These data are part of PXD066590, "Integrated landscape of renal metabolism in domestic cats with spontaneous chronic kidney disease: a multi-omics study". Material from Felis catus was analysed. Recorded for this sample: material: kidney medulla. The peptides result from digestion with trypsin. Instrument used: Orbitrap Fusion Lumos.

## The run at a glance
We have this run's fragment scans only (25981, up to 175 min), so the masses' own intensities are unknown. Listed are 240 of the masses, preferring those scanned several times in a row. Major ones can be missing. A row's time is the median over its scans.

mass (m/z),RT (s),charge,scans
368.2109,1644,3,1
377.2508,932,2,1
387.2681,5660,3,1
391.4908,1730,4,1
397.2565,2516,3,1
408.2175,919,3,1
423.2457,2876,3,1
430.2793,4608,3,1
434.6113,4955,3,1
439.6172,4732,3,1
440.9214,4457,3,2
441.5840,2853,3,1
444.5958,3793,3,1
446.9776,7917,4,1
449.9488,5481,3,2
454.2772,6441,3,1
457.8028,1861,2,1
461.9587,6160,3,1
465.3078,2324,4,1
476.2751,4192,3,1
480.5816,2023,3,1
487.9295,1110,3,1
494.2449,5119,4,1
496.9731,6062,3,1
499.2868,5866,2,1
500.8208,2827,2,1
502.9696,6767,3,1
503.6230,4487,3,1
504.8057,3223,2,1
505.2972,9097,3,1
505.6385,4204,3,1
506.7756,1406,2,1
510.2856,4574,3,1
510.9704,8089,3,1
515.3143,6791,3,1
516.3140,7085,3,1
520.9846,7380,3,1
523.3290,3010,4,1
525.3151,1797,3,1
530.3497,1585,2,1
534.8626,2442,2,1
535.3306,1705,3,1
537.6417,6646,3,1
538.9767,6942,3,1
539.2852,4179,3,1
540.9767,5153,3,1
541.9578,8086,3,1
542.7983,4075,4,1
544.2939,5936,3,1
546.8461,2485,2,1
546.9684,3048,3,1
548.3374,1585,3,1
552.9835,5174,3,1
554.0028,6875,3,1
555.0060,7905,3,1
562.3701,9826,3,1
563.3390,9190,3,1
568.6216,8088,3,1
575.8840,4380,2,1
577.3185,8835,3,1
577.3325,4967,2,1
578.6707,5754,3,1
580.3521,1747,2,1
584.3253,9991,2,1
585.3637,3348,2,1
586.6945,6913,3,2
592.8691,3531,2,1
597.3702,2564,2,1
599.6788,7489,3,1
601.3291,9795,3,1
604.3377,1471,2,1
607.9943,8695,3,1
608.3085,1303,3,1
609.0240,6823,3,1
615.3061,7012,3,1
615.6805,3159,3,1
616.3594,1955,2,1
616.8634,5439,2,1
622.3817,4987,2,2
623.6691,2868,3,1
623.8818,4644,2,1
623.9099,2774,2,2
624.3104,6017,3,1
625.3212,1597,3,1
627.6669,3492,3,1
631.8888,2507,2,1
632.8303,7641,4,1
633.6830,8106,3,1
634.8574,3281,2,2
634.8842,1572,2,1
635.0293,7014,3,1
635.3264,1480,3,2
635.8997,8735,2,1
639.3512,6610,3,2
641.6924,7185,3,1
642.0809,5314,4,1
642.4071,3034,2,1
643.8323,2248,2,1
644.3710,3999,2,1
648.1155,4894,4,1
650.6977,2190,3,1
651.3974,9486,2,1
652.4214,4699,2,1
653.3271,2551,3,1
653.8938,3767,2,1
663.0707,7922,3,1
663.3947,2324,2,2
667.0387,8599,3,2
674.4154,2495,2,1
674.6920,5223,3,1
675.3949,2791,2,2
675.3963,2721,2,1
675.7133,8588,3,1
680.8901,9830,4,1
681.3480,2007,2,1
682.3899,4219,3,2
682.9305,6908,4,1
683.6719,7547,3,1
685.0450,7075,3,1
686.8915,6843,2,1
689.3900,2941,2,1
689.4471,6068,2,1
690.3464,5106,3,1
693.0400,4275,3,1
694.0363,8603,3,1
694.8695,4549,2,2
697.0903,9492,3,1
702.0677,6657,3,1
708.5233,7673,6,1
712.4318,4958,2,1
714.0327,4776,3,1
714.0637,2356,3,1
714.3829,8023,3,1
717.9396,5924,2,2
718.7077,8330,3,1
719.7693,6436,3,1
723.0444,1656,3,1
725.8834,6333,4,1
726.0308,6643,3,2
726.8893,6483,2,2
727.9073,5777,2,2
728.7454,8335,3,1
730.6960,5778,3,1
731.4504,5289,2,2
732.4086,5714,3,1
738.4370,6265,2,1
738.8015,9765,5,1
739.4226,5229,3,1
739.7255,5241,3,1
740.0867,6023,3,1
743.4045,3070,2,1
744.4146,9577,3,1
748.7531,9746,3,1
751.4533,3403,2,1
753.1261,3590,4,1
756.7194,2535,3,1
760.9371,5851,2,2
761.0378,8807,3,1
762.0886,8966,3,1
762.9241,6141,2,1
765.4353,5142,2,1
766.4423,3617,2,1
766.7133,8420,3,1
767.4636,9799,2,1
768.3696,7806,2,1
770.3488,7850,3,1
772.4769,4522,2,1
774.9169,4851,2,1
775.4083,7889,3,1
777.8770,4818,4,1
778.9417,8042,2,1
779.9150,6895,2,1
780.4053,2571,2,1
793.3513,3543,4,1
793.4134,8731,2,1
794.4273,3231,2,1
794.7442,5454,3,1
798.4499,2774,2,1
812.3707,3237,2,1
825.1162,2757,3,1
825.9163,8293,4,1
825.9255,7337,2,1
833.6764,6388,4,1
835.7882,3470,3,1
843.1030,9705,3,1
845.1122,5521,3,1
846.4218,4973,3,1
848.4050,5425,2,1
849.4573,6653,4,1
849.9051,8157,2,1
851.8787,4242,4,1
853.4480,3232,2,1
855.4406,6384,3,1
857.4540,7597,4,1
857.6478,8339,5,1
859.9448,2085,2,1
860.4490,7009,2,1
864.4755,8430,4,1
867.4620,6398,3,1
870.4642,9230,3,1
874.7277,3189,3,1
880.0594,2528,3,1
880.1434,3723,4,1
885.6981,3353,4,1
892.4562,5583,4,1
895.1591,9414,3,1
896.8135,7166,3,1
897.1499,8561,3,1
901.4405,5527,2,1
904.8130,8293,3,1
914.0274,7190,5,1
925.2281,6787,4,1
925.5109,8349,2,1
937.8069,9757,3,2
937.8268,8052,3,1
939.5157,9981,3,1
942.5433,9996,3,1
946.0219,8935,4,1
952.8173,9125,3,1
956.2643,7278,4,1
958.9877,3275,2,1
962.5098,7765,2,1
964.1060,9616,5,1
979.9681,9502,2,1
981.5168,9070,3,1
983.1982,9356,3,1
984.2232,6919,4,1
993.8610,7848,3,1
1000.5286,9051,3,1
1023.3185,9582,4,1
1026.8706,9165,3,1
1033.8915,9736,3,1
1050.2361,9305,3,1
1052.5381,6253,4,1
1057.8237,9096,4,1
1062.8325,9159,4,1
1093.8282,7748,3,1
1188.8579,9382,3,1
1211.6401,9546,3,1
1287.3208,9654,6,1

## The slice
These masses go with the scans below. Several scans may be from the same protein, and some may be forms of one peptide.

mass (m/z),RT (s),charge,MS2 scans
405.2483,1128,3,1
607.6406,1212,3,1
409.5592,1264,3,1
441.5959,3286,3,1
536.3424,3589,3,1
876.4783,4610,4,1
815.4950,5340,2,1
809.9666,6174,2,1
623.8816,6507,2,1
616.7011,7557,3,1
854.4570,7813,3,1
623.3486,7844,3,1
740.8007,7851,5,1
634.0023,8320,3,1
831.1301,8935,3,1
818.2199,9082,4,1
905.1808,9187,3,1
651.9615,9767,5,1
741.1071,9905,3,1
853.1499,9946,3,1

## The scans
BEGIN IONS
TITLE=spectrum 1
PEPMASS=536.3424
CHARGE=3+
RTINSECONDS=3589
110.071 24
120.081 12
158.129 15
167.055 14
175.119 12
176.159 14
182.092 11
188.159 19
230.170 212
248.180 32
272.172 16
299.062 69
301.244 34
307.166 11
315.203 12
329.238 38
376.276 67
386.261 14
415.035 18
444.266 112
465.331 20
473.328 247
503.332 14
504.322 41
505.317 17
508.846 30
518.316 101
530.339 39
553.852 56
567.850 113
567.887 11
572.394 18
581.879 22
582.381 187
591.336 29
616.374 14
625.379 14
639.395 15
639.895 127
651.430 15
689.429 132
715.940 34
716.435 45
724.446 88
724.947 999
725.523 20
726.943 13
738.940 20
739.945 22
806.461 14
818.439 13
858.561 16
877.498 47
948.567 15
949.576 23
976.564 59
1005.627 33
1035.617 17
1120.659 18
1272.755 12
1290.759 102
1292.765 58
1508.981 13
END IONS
What it could be:
#1 [TMT6plex]-VDFSK[TMT6plex]VPK[TMT6plex]: 0.99
Source protein: Acetyl-CoA acetyltransferase, mitochondrial (ACAT1, A0ABI7XE45)
Peak annotations: 120.081 imm(F), 230.170 cleaved tag, 301.244 a1, 329.238 b1, 376.276 y1, 444.266 b2, 465.331 y4(2+), 473.328 y2, 508.846 y5(2+), 518.316 b5(2+), 530.339 precursor-H2O(3+), 567.850 b6(2+), 572.394 y3, 582.381 y6(2+), 591.336 b3, 616.374 b7(2+), 639.895 y7(2+), 1035.617 b5

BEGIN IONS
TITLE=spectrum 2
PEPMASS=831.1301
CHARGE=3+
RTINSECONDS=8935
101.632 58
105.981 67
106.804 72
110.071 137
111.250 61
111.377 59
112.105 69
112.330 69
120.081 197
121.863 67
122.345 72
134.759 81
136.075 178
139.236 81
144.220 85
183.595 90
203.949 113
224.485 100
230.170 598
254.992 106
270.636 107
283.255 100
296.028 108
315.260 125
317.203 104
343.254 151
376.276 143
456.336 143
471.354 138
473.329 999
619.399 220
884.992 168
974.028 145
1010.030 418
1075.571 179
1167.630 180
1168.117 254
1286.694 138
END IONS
What it could be:
#1 [TMT6plex]-ILYLFYEDMK[TMT6plex]EDPK[TMT6plex]: 0.90
Source protein: Sulfotransferase (LOC101086557, A0ABI7X3L8)
Peak annotations: 120.081 imm(F), 136.075 imm(Y), 230.170 cleaved tag, 315.260 a1, 343.254 b1, 376.276 y1, 456.336 b2, 473.329 y2, 619.399 b3, 1010.030 b12(2+), 1286.694 b8

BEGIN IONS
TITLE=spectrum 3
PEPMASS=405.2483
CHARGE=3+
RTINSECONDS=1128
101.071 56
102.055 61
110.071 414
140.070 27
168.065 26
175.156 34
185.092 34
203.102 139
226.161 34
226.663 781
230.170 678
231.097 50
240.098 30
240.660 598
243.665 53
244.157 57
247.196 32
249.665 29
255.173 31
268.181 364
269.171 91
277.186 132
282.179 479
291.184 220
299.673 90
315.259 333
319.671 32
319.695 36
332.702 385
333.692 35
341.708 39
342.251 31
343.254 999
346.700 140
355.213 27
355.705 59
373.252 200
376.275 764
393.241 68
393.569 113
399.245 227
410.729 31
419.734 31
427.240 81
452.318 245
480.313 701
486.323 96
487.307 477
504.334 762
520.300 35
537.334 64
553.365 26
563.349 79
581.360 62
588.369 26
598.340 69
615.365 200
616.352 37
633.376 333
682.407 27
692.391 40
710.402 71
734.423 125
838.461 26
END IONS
What it could be: no reliable match

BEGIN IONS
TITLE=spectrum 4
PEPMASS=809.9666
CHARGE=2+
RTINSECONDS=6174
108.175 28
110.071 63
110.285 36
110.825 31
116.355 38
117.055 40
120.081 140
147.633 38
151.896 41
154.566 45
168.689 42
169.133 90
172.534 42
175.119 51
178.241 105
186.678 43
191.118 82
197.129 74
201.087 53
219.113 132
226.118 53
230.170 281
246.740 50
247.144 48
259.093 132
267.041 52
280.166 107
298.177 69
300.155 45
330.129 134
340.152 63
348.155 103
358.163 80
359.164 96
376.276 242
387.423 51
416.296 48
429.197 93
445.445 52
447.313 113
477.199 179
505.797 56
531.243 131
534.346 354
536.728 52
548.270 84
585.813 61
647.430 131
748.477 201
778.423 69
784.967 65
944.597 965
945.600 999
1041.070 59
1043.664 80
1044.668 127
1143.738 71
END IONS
What it could be:
#1 FAEEVVPVTISAK[TMT6plex]: 0.99
Source protein: Acetyl-CoA acetyltransferase, mitochondrial (ACAT1, A0ABI7XE45)
Peak annotations: 120.081 imm(F), 191.118 a2, 219.113 b2, 230.170 cleaved tag, 280.166 int. PVT-H2O, 298.177 int. PVT, 330.129 int. AEE, 340.152 int. EEV-H2O, 348.155 b3, 358.163 int. EEV, 376.276 y1, 429.197 int. AEEV, 447.313 y2, 477.199 b4, 534.346 y3, 647.430 y4, 748.477 y5, 944.597 y7, 945.600 y7+i, 1043.664 y8

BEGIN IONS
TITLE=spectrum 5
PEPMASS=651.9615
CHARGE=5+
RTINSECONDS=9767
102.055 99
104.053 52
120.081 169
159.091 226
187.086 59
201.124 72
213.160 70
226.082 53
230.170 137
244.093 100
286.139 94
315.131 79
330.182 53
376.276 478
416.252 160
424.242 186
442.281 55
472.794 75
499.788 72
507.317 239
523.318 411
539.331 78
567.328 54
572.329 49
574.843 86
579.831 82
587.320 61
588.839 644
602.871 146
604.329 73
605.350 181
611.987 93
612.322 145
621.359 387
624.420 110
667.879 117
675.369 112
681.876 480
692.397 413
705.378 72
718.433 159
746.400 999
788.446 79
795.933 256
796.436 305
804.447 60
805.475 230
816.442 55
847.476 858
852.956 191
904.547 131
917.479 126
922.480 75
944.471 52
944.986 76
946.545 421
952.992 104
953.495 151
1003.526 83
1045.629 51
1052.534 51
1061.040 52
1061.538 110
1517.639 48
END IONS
What it could be:
#1 [TMT6plex]-K[TMT6plex]EDITMWEVNEAFSLVVLANMK[TMT6plex] selected as M+1: 0.99
Source protein: Acetyl-CoA acetyltransferase, mitochondrial (ACAT1, A0ABI7XE45)
Peak annotations: 102.055 imm(E), 104.053 imm(M), 120.081 imm(F), 159.091 imm(W), 201.124 int. SL, 213.160 int. LV, 226.082 int. NE-H2O, 230.170 cleaved tag, 244.093 int. NE, 315.131 int. NEA, 376.276 y1, 416.252 b3(2+), 472.794 b4(2+), 507.317 y2, 523.318 b5(2+), 579.831 b6-H2O(2+), 588.839 b6(2+), 604.329 y3-NH3, 621.359 y3, 675.369 y4-NH3, 681.876 b7(2+), 692.397 y4, 746.400 b8(2+), 795.933 b9(2+), 796.436 b9(2+)+i, 805.475 y5, 852.956 b10(2+), 904.547 y6, 917.479 b11(2+), 952.992 b12(2+), 953.495 b12(2+)+i, 1045.629 b5, 1061.040 b14-H2O(2+), 1061.538 b14-NH3(2+)

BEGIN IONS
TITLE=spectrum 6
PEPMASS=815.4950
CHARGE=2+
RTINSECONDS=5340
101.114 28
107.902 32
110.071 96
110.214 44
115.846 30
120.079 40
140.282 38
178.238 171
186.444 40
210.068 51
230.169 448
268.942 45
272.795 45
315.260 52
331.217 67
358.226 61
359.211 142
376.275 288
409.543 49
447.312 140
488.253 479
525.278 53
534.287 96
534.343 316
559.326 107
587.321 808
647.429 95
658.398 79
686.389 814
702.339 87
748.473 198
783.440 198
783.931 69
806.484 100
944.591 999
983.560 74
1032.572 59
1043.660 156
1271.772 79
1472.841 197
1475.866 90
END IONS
Compared with scan 4, this peptide measures about 11.06 Da heavier. The peaks in common include that scan's y1, y2, y3, y4, y5, y7 and y8. Moved by the same mass: that scan's b3 to 359.211 (b1 here), b4 to 488.253 (b2 here).
What it could be:
#1 [TMT6plex]-EEVVPVTISAK[TMT6plex]: 0.99
Source protein: Acetyl-CoA acetyltransferase, mitochondrial (ACAT1, A0ABI7XE45)
Peak annotations: 230.169 cleaved tag, 331.217 a1, 359.211 b1, 376.275 y1, 447.312 y2, 488.253 b2, 534.343 y3, 559.326 a3, 587.321 b3, 647.429 y4, 658.398 a4, 686.389 b4, 748.473 y5, 783.440 b5, 806.484 precursor-H2O(2+), 944.591 y7, 983.560 b7, 1043.660 y8, 1271.772 y10

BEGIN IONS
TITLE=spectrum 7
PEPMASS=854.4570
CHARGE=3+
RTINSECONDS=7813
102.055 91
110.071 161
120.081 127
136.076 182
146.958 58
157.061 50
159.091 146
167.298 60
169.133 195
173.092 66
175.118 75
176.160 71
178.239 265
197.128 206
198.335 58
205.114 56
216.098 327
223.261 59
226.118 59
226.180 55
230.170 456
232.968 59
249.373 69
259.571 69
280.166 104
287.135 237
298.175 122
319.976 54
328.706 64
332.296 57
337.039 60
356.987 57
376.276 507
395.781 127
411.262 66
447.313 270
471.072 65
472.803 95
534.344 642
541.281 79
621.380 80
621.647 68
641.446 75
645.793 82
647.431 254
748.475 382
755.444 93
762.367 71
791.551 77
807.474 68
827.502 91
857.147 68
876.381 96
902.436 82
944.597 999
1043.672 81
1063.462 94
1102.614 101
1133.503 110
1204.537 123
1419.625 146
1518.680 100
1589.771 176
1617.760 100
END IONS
Against scan 6, this peptide measures about 931.37 Da heavier. Shared peaks include that scan's y1, y2, y3, y4, y5, y7 and y8. Moved by the same mass: scan 6's b2 to 1419.625 (b13 here), b4 to 1617.760 (b15 here).
What it could be:
#1 SQAAWDAGRFAEEVVPVTISAK[TMT6plex]: 0.99
Source protein: Acetyl-CoA acetyltransferase, mitochondrial (ACAT1, A0ABI7XE45)
Peak annotations: 102.055 imm(E), 120.081 imm(F), 159.091 imm(W), 169.133 int. VP-CO, 197.128 int. VP, 216.098 b2, 230.170 cleaved tag, 280.166 int. PVT-H2O, 287.135 b3, 298.175 int. PVT, 376.276 y1, 411.262 int. PVTI, 447.313 y2, 472.803 y7(2+), 534.344 y3, 645.793 b12(2+), 647.431 y4, 748.475 y5, 944.597 y7, 1043.672 y8, 1419.625 b13, 1589.771 a15, 1617.760 b15

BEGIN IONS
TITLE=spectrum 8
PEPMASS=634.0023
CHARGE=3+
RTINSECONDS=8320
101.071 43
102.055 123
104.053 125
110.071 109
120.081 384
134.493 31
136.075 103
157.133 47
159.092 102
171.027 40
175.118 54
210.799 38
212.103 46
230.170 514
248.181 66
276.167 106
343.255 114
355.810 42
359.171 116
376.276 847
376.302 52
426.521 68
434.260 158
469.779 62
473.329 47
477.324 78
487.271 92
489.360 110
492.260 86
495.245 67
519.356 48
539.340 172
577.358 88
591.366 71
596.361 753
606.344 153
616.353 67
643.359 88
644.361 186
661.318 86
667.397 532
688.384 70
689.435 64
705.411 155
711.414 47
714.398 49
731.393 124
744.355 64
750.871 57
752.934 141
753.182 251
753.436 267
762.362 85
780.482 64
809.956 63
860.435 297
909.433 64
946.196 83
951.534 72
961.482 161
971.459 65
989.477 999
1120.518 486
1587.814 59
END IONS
What it could be:
#1 [TMT6plex]-IWDSEEMLAGYK[TMT6plex]: 0.99
Source protein: Asparagine--tRNA ligase, cytoplasmic (NARS1, A0ABI7YM19)
Peak annotations: 102.055 imm(E), 104.053 imm(M), 136.075 imm(Y), 159.092 imm(W), 230.170 cleaved tag, 343.255 b1, 376.276 y1, 539.340 y2, 596.361 y3, 644.361 b3, 667.397 y4, 731.393 b4, 780.482 y5, 860.435 b5, 961.482 a6, 971.459 b6-H2O, 989.477 b6, 1120.518 b7

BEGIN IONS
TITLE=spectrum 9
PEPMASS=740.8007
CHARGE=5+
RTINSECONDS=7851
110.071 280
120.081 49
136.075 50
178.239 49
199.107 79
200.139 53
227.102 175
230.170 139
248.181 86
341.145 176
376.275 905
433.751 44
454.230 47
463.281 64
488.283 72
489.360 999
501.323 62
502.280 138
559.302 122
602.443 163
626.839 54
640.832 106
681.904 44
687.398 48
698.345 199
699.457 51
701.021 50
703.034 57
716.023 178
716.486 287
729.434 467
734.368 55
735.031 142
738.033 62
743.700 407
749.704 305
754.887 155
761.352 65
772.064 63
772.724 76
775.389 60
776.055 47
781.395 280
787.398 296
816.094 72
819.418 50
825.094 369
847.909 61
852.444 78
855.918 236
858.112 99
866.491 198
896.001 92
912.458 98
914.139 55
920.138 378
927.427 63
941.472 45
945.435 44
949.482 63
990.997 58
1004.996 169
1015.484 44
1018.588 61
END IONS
What it could be:
#1 [TMT6plex]-TAVIDHHNYDISDLGQHTLIVADPENLLK[TMT6plex]: 0.99
Source protein: Dolichyl-diphosphooligosaccharide--protein glycosyltransferase 48 kDa subunit (DDOST, A0ABI7ZZP4)
Peak annotations: 110.071 imm(H), 136.075 imm(Y), 199.107 int. PE-CO, 227.102 int. PE, 230.170 cleaved tag, 341.145 int. PEN, 376.275 y1, 433.751 b6(2+), 454.230 int. PENL, 463.281 y6-NH3(2+), 489.360 y2, 501.323 b3, 502.280 b7(2+), 559.302 b8(2+), 602.443 y3, 640.832 b9(2+), 698.345 b10(2+), 699.457 y4-NH3, 716.023 b17(3+), 716.486 y4, 729.434 b5, 749.704 b18(3+), 754.887 b11(2+), 787.398 b19(3+), 825.094 b20(3+), 855.918 b13(2+), 858.112 b21(3+), 866.491 b6, 912.458 b14(2+), 920.138 b23(3+), 1004.996 b16(2+)

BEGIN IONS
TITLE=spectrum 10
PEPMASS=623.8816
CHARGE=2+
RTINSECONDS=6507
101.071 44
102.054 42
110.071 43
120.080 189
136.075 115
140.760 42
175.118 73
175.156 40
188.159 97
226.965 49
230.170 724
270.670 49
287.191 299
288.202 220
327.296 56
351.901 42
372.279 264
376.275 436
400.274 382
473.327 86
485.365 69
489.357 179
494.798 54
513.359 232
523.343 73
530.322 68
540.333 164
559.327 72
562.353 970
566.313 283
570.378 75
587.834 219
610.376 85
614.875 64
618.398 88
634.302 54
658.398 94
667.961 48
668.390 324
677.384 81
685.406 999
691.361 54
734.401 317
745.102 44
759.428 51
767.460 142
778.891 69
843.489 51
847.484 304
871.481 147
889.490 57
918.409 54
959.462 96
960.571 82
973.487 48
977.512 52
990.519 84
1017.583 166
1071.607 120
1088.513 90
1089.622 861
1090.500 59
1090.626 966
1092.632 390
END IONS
What it could be:
#1 [TMT6plex]-GILGDWK[TMT6plex]: 0.99
Source protein: Sulfotransferase (LOC101086557, A0ABI7X3L8)
Peak annotations: 230.170 cleaved tag, 287.191 b1, 372.279 a2, 376.275 y1, 400.274 b2, 485.365 a3, 513.359 b3, 562.353 y2, 570.378 b4, 614.875 precursor-H2O(2+), 677.384 y3, 685.406 b5, 734.401 y4, 843.489 a6, 847.484 y5, 871.481 b6, 960.571 y6

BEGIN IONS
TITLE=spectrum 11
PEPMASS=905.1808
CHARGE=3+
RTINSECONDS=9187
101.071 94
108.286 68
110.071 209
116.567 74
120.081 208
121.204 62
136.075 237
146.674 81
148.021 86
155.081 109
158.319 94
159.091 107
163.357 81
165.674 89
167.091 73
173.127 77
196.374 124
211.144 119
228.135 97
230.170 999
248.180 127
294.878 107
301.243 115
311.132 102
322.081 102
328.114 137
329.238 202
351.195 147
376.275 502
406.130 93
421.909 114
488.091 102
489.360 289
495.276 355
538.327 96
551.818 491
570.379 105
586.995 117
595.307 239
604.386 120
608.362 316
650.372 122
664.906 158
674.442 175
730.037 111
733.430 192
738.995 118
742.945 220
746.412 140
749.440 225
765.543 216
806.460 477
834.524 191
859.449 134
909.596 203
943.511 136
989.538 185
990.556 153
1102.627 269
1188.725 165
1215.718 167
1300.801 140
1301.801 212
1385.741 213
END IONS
What it could be:
#1 [TMT6plex]-RVPFMELIIPGLDNGVEDLK[TMT6plex]: 0.90
Source protein: Sulfotransferase (LOC101086557, A0ABI7X3L8)
Peak annotations: 120.081 imm(F), 230.170 cleaved tag, 376.275 y1, 489.360 y2, 495.276 b6(2+), 551.818 b7(2+), 604.386 y3, 608.362 b8(2+), 664.906 b9(2+), 733.430 y4, 806.460 y13(2+), 989.538 b6, 1102.627 b7, 1215.718 b8, 1385.741 y11

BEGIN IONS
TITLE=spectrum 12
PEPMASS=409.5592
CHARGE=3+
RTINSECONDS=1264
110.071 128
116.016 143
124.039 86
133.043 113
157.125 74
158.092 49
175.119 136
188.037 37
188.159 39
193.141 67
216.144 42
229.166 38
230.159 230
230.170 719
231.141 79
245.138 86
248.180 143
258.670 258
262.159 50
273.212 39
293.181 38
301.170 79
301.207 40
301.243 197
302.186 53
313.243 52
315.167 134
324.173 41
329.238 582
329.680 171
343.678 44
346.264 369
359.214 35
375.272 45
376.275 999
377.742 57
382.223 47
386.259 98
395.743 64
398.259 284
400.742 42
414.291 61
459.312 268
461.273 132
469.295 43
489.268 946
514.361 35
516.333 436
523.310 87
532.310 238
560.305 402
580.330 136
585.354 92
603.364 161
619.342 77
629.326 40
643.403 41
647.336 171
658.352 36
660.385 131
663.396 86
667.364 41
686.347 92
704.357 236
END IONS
What it could be:
#1 [TMT6plex]-VC[Carbamidomethyl]ASGM[Oxidation]K[TMT6plex]: 0.99
Source protein: Acetyl-CoA acetyltransferase, mitochondrial (ACAT1, A0ABI7XE45)
Peak annotations: 133.043 imm(C(cam)), 230.159 y2-CH4SO(2+), 230.170 cleaved tag, 262.159 y2(2+), 301.243 a1, 329.238 b1, 376.275 y1, 459.312 y2-CH4SO, 461.273 a2, 489.268 b2, 516.333 y3-CH4SO, 523.310 y2, 532.310 a3, 560.305 b3, 580.330 y3, 603.364 y4-CH4SO, 619.342 a4, 629.326 b4-H2O, 647.336 b4, 667.364 y4, 686.347 b5-H2O, 704.357 b5

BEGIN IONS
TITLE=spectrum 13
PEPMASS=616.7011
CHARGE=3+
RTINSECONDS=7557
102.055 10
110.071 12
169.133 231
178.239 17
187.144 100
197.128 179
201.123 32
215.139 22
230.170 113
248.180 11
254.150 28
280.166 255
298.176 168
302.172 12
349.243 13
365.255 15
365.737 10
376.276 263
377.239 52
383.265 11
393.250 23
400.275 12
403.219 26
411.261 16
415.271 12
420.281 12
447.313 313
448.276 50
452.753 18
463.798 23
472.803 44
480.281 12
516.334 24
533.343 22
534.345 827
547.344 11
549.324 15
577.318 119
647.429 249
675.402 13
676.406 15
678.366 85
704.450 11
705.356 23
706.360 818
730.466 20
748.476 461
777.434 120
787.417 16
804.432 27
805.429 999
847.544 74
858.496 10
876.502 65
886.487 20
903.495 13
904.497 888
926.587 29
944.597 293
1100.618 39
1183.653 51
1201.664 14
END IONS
Relative to scan 4, this peptide measures about 229.16 Da heavier. The peaks in common include scan 4's y1, y2, y3, y4, y5 and y7. Shifted by that mass: that scan's b2 to 448.276, b3 to 577.318, b4 to 706.360.
What it could be:
#1 [TMT6plex]-FAEEVVPVTISAK[TMT6plex]: 0.99
Source protein: Acetyl-CoA acetyltransferase, mitochondrial (ACAT1, A0ABI7XE45)
Peak annotations: 102.055 imm(E), 169.133 int. VP-CO, 187.144 int. TI-CO, 197.128 int. VP, 201.123 int. VT, 215.139 int. TI, 230.170 cleaved tag, 280.166 int. PVT-H2O, 298.176 int. PVT, 302.172 int. TIS, 349.243 a1, 365.737 y5-H2O(2+), 376.276 y1, 377.239 b1, 411.261 int. PVTI, 415.271 y6-H2O(2+), 420.281 a2, 447.313 y2, 448.276 b2, 463.798 y7-H2O(2+), 472.803 y7(2+), 516.334 y3-H2O, 534.345 y3, 549.324 a3, 577.318 b3, 647.429 y4, 678.366 a4, 706.360 b4, 730.466 y5-H2O, 748.476 y5, 777.434 a5, 787.417 b5-H2O, 805.429 b5, 847.544 y6, 876.502 a6, 886.487 b6-H2O, 904.497 b6, 926.587 y7-H2O, 944.597 y7, 1100.618 b8, 1183.653 b9-H2O, 1201.664 b9

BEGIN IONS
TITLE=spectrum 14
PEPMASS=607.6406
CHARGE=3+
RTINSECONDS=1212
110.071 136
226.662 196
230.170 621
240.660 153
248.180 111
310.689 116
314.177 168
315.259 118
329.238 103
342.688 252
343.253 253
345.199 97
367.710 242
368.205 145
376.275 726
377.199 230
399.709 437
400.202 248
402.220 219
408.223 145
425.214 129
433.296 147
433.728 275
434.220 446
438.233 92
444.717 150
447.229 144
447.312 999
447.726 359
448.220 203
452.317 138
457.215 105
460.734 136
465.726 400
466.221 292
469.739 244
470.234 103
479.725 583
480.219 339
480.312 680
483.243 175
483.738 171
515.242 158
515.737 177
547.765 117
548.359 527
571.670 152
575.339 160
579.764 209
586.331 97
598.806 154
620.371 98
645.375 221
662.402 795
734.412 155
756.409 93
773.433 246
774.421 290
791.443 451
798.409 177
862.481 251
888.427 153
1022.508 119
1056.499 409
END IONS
What it could be:
#1 [TMT6plex]-IHM[Oxidation]GNC[Carbamidomethyl]AENTAK[TMT6plex] selected as M+1: 0.85
#2 none of these: 0.15
Source protein: Acetyl-CoA acetyltransferase, mitochondrial (ACAT1, A0ABI7XE45)
Peak annotations: 110.071 imm(H), 230.170 cleaved tag, 240.660 b2(2+), 314.177 b3(2+), 315.259 a1, 342.688 b4(2+), 343.253 b1, 376.275 y1, 399.709 b5(2+), 447.312 y2, 452.317 a2, 479.725 b6(2+), 480.312 b2, 515.242 b7(2+), 548.359 y3, 579.764 b8(2+), 620.371 b4-CH4SO, 645.375 y4-NH3, 662.402 y4, 734.412 b5-CH4SO, 773.433 y5-H2O, 774.421 y5-NH3, 791.443 y5, 798.409 b5, 862.481 y6, 1022.508 y7

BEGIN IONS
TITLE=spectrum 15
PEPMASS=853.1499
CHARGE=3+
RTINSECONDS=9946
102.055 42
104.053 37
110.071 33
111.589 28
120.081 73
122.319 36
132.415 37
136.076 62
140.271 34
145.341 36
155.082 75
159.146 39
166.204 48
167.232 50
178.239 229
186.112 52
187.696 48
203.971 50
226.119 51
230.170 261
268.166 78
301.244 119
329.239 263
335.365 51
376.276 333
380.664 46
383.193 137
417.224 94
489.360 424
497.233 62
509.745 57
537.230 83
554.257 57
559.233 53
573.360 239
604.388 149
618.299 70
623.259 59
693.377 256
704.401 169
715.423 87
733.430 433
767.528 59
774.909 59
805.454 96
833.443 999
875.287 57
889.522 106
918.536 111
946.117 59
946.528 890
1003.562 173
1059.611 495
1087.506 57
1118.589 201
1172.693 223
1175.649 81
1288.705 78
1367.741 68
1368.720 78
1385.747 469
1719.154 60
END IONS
Compared with scan 11, the neutral mass is about 156.09 Da lighter. The peaks in common include that scan's y1, y2, y3, y4 and y11. Moved by the same mass: that scan's b6 to 833.443 (b5 here), b7 to 946.528 (b6 here), b8 to 1059.611 (b7 here).
What it could be:
#1 [TMT6plex]-VPFMELIIPGLDNGVEDLK[TMT6plex]: 0.99
Source protein: Sulfotransferase (LOC101086557, A0ABI7X3L8)
Peak annotations: 102.055 imm(E), 104.053 imm(M), 120.081 imm(F), 155.082 int. PG, 230.170 cleaved tag, 268.166 int. IPG, 301.244 a1, 329.239 b1, 376.276 y1, 383.193 int. PGLD, 489.360 y2, 497.233 int. PGLDN, 554.257 int. PGLDNG, 573.360 b3, 604.388 y3, 618.299 int. PFMEL, 693.377 y11(2+), 704.401 b4, 715.423 y4-H2O, 733.430 y4, 805.454 a5, 833.443 b5, 889.522 y6, 918.536 a6, 946.528 b6, 1003.562 y7, 1059.611 b7, 1118.589 y8, 1172.693 b8, 1288.705 y10, 1367.741 y11-H2O, 1368.720 y11-NH3, 1385.747 y11

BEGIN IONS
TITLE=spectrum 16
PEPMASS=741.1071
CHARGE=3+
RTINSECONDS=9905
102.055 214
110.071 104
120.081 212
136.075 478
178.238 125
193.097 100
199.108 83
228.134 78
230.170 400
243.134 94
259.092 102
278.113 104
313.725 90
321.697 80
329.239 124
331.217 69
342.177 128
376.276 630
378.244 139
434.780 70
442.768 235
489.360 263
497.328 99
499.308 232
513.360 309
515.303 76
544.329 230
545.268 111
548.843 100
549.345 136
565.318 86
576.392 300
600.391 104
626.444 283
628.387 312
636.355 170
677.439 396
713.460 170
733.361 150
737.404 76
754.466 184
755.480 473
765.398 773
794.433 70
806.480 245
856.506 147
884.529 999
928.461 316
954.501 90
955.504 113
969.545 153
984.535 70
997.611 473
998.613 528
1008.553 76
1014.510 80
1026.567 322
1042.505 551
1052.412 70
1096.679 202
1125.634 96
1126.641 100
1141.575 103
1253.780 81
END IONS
What it could be:
#1 [TMT6plex]-VAIIEELVVGYETSLK[TMT6plex]: 0.99
Source protein: N-alpha-acetyltransferase 15, NatA auxiliary subunit (NAA15, A0ABI7VRR0)
Peak annotations: 102.055 imm(E), 136.075 imm(Y), 230.170 cleaved tag, 243.134 int. IE, 259.092 int. EE, 329.239 b1, 376.276 y1, 489.360 y2, 513.360 b3, 576.392 y3, 626.444 b4, 677.439 y4, 755.480 b5, 806.480 y5, 884.529 b6, 969.545 y6, 997.611 b7, 998.613 b7+i, 1008.553 y7-H2O, 1026.567 y7, 1096.679 b8, 1125.634 y8, 1126.641 y8+i

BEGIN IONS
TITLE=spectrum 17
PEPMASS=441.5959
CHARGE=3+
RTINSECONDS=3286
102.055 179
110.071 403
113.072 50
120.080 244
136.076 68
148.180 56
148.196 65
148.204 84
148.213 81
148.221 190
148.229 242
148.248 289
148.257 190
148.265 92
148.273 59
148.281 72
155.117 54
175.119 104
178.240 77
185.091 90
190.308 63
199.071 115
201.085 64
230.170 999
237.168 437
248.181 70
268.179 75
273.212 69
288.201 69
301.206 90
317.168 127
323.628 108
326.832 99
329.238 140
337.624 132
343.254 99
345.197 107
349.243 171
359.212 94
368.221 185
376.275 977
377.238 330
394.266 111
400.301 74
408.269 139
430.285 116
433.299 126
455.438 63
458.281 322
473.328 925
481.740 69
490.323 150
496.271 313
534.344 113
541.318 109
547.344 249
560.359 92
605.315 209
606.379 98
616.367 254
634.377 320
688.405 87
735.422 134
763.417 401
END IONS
What it could be:
#1 [TMT6plex]-FLGSESPK[TMT6plex]: 0.99
Source protein: FAST kinase domain-containing protein 4 (TBRG4, A0ABI7XE59)
Peak annotations: 102.055 imm(E), 120.080 imm(F), 230.170 cleaved tag, 237.168 y2(2+), 349.243 a1, 376.275 y1, 377.238 b1, 473.328 y2, 490.323 b2, 547.344 b3, 560.359 y3, 606.379 a4, 616.367 b4-H2O, 634.377 b4, 735.422 a5, 763.417 b5

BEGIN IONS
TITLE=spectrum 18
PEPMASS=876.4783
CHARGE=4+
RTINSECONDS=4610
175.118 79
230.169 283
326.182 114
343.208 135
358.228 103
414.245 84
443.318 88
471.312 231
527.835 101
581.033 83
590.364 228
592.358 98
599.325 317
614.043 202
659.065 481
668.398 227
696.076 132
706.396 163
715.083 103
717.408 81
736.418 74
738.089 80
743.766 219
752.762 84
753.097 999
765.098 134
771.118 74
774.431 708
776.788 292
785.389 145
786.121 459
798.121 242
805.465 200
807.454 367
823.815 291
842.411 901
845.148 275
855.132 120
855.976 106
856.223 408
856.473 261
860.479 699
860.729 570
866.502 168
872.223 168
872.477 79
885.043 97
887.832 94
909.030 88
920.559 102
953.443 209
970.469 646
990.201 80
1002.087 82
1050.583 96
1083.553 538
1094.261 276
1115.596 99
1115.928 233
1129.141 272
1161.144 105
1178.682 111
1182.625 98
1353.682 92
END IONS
What it could be:
#1 [TMT6plex]-AGIPK[TMT6plex]EEVK[TMT6plex]EAYM[Oxidation]GNVLQGGEGQAPAR: 0.99
Source protein: Acetyl-CoA acetyltransferase, mitochondrial (ACAT1, A0ABI7XE45)
Peak annotations: 175.118 y1, 230.169 cleaved tag, 326.182 y3-NH3, 343.208 y3, 358.228 b2, 414.245 y4, 443.318 a3, 471.312 b3, 527.835 b6(2+), 590.364 b10(3+), 592.358 b7(2+), 599.325 y6, 614.043 b11(3+), 668.398 b12(3+), 717.408 b13(3+), 736.418 b14(3+), 774.431 b15(3+), 785.389 y8, 807.454 b16(3+), 842.411 y9, 845.148 b17(3+), 860.479 precursor-CH4SO(4+), 860.729 precursor-CH4SO(4+)+i, 872.223 precursor-NH3(4+), 872.477 precursor-NH3(4+)+i, 885.043 b10(2+), 887.832 b18(3+), 920.559 b11(2+), 953.443 y10-NH3, 970.469 y10, 1002.087 b12(2+), 1083.553 y11, 1161.144 b15(2+), 1182.625 y12, 1353.682 y14

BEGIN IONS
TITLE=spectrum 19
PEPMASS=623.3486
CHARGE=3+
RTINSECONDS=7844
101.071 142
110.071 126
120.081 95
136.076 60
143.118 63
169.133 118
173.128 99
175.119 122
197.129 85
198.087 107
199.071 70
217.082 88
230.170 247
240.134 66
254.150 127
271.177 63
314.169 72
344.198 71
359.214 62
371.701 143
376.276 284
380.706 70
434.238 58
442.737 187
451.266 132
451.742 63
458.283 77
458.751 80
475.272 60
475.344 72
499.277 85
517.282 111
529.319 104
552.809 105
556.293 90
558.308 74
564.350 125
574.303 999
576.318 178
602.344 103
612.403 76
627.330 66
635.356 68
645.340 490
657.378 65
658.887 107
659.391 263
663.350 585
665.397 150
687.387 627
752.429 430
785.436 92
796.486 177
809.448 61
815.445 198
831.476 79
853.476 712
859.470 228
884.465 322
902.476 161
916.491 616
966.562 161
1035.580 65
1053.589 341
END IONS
What it could be:
#1 [TMT6plex]-EASGLQSLTSTLYLR: 0.99
Source protein: Ig-like domain-containing protein (BCAM, A0ABI7Y6U1)
Peak annotations: 101.071 imm(Q), 136.076 imm(Y), 175.119 y1, 230.170 cleaved tag, 271.177 y2-NH3, 359.214 b1, 434.238 y3-NH3, 451.266 y3, 475.272 y8-NH3(2+), 517.282 b3, 556.293 b4-H2O, 564.350 y4, 574.303 b4, 659.391 a5, 665.397 y5, 687.387 b5, 752.429 y6, 815.445 b6, 853.476 y7, 884.465 b7-H2O, 902.476 b7, 966.562 y8, 1035.580 y9-H2O, 1053.589 y9

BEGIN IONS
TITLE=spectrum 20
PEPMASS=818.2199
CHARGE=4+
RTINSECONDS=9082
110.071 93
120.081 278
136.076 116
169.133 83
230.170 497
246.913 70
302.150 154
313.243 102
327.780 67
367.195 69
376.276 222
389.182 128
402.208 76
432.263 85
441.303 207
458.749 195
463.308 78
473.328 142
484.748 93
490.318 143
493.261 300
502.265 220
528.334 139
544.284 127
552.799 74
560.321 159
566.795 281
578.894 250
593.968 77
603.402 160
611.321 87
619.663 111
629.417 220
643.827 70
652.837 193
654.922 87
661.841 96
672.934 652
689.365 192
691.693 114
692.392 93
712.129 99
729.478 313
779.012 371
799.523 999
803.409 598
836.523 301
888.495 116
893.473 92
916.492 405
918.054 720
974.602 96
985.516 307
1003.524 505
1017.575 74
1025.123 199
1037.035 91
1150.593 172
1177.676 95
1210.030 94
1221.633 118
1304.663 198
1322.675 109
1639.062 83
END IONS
What it could be:
#1 [TMT6plex]-TTQENISFATIYDVLSTK[TMT6plex]PVLNK[TMT6plex]: 0.99
Source protein: Acid ceramidase (ASAH1, A0ABI7WUS1)
Peak annotations: 120.081 imm(F), 136.076 imm(Y), 230.170 cleaved tag, 376.276 y1, 432.263 b2, 490.318 y2, 560.321 b3, 578.894 y6(2+), 603.402 y3, 629.417 y7(2+), 672.934 y8(2+), 689.365 b4, 729.478 y9(2+), 779.012 y10(2+), 799.523 y5, 803.409 b5, 836.523 y11(2+), 888.495 a6, 916.492 b6, 918.054 y12(2+), 974.602 y13(2+), 985.516 b7-H2O, 1003.524 b7, 1025.123 y14(2+), 1150.593 b8, 1221.633 b9, 1304.663 b10-H2O, 1322.675 b10

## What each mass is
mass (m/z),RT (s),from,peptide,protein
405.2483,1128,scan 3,not assigned,-
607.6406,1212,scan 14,[TMT6plex]-IHM[Oxidation]GNC[Carbamidomethyl]AENTAK[TMT6plex] selected as M+1,ACAT1
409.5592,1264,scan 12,[TMT6plex]-VC[Carbamidomethyl]ASGM[Oxidation]K[TMT6plex],ACAT1
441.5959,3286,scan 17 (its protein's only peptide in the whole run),[TMT6plex]-FLGSESPK[TMT6plex],TBRG4 (rests on one peptide)
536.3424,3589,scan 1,[TMT6plex]-VDFSK[TMT6plex]VPK[TMT6plex],ACAT1
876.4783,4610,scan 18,[TMT6plex]-AGIPK[TMT6plex]EEVK[TMT6plex]EAYM[Oxidation]GNVLQGGEGQAPAR,ACAT1
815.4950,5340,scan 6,[TMT6plex]-EEVVPVTISAK[TMT6plex],ACAT1
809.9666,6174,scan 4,FAEEVVPVTISAK[TMT6plex],ACAT1
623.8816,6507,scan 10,[TMT6plex]-GILGDWK[TMT6plex],Sulfotransferase (A0ABI7X3L8)
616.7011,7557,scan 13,[TMT6plex]-FAEEVVPVTISAK[TMT6plex],ACAT1
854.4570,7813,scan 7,SQAAWDAGRFAEEVVPVTISAK[TMT6plex],ACAT1
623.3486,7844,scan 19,[TMT6plex]-EASGLQSLTSTLYLR,BCAM
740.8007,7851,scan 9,[TMT6plex]-TAVIDHHNYDISDLGQHTLIVADPENLLK[TMT6plex],DDOST
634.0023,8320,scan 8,[TMT6plex]-IWDSEEMLAGYK[TMT6plex],NARS1
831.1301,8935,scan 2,[TMT6plex]-ILYLFYEDMK[TMT6plex]EDPK[TMT6plex],Sulfotransferase (A0ABI7X3L8)
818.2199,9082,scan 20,[TMT6plex]-TTQENISFATIYDVLSTK[TMT6plex]PVLNK[TMT6plex],ASAH1
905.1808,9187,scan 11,[TMT6plex]-RVPFMELIIPGLDNGVEDLK[TMT6plex],Sulfotransferase (A0ABI7X3L8)
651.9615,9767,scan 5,[TMT6plex]-K[TMT6plex]EDITMWEVNEAFSLVVLANMK[TMT6plex] selected as M+1,ACAT1
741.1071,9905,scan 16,[TMT6plex]-VAIIEELVVGYETSLK[TMT6plex],NAA15
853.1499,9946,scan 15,[TMT6plex]-VPFMELIIPGLDNGVEDLK[TMT6plex],Sulfotransferase (A0ABI7X3L8)

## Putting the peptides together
- Scans 1, 4, 5, 6, 7, 12, 13, 14 and 18: 8 peptides of Acetyl-CoA acetyltransferase, mitochondrial (ACAT1, A0ABI7XE45). These scans cover residues 79-105, 125-131, 191-202, 222-243, 259-266 and 344-365 of its 427 residues.
- Scans 2, 10, 11 and 15: 4 peptides of Sulfotransferase (LOC101086557, A0ABI7X3L8). These scans cover residues 78-97, 188-201 and 259-265 of its 295 residues.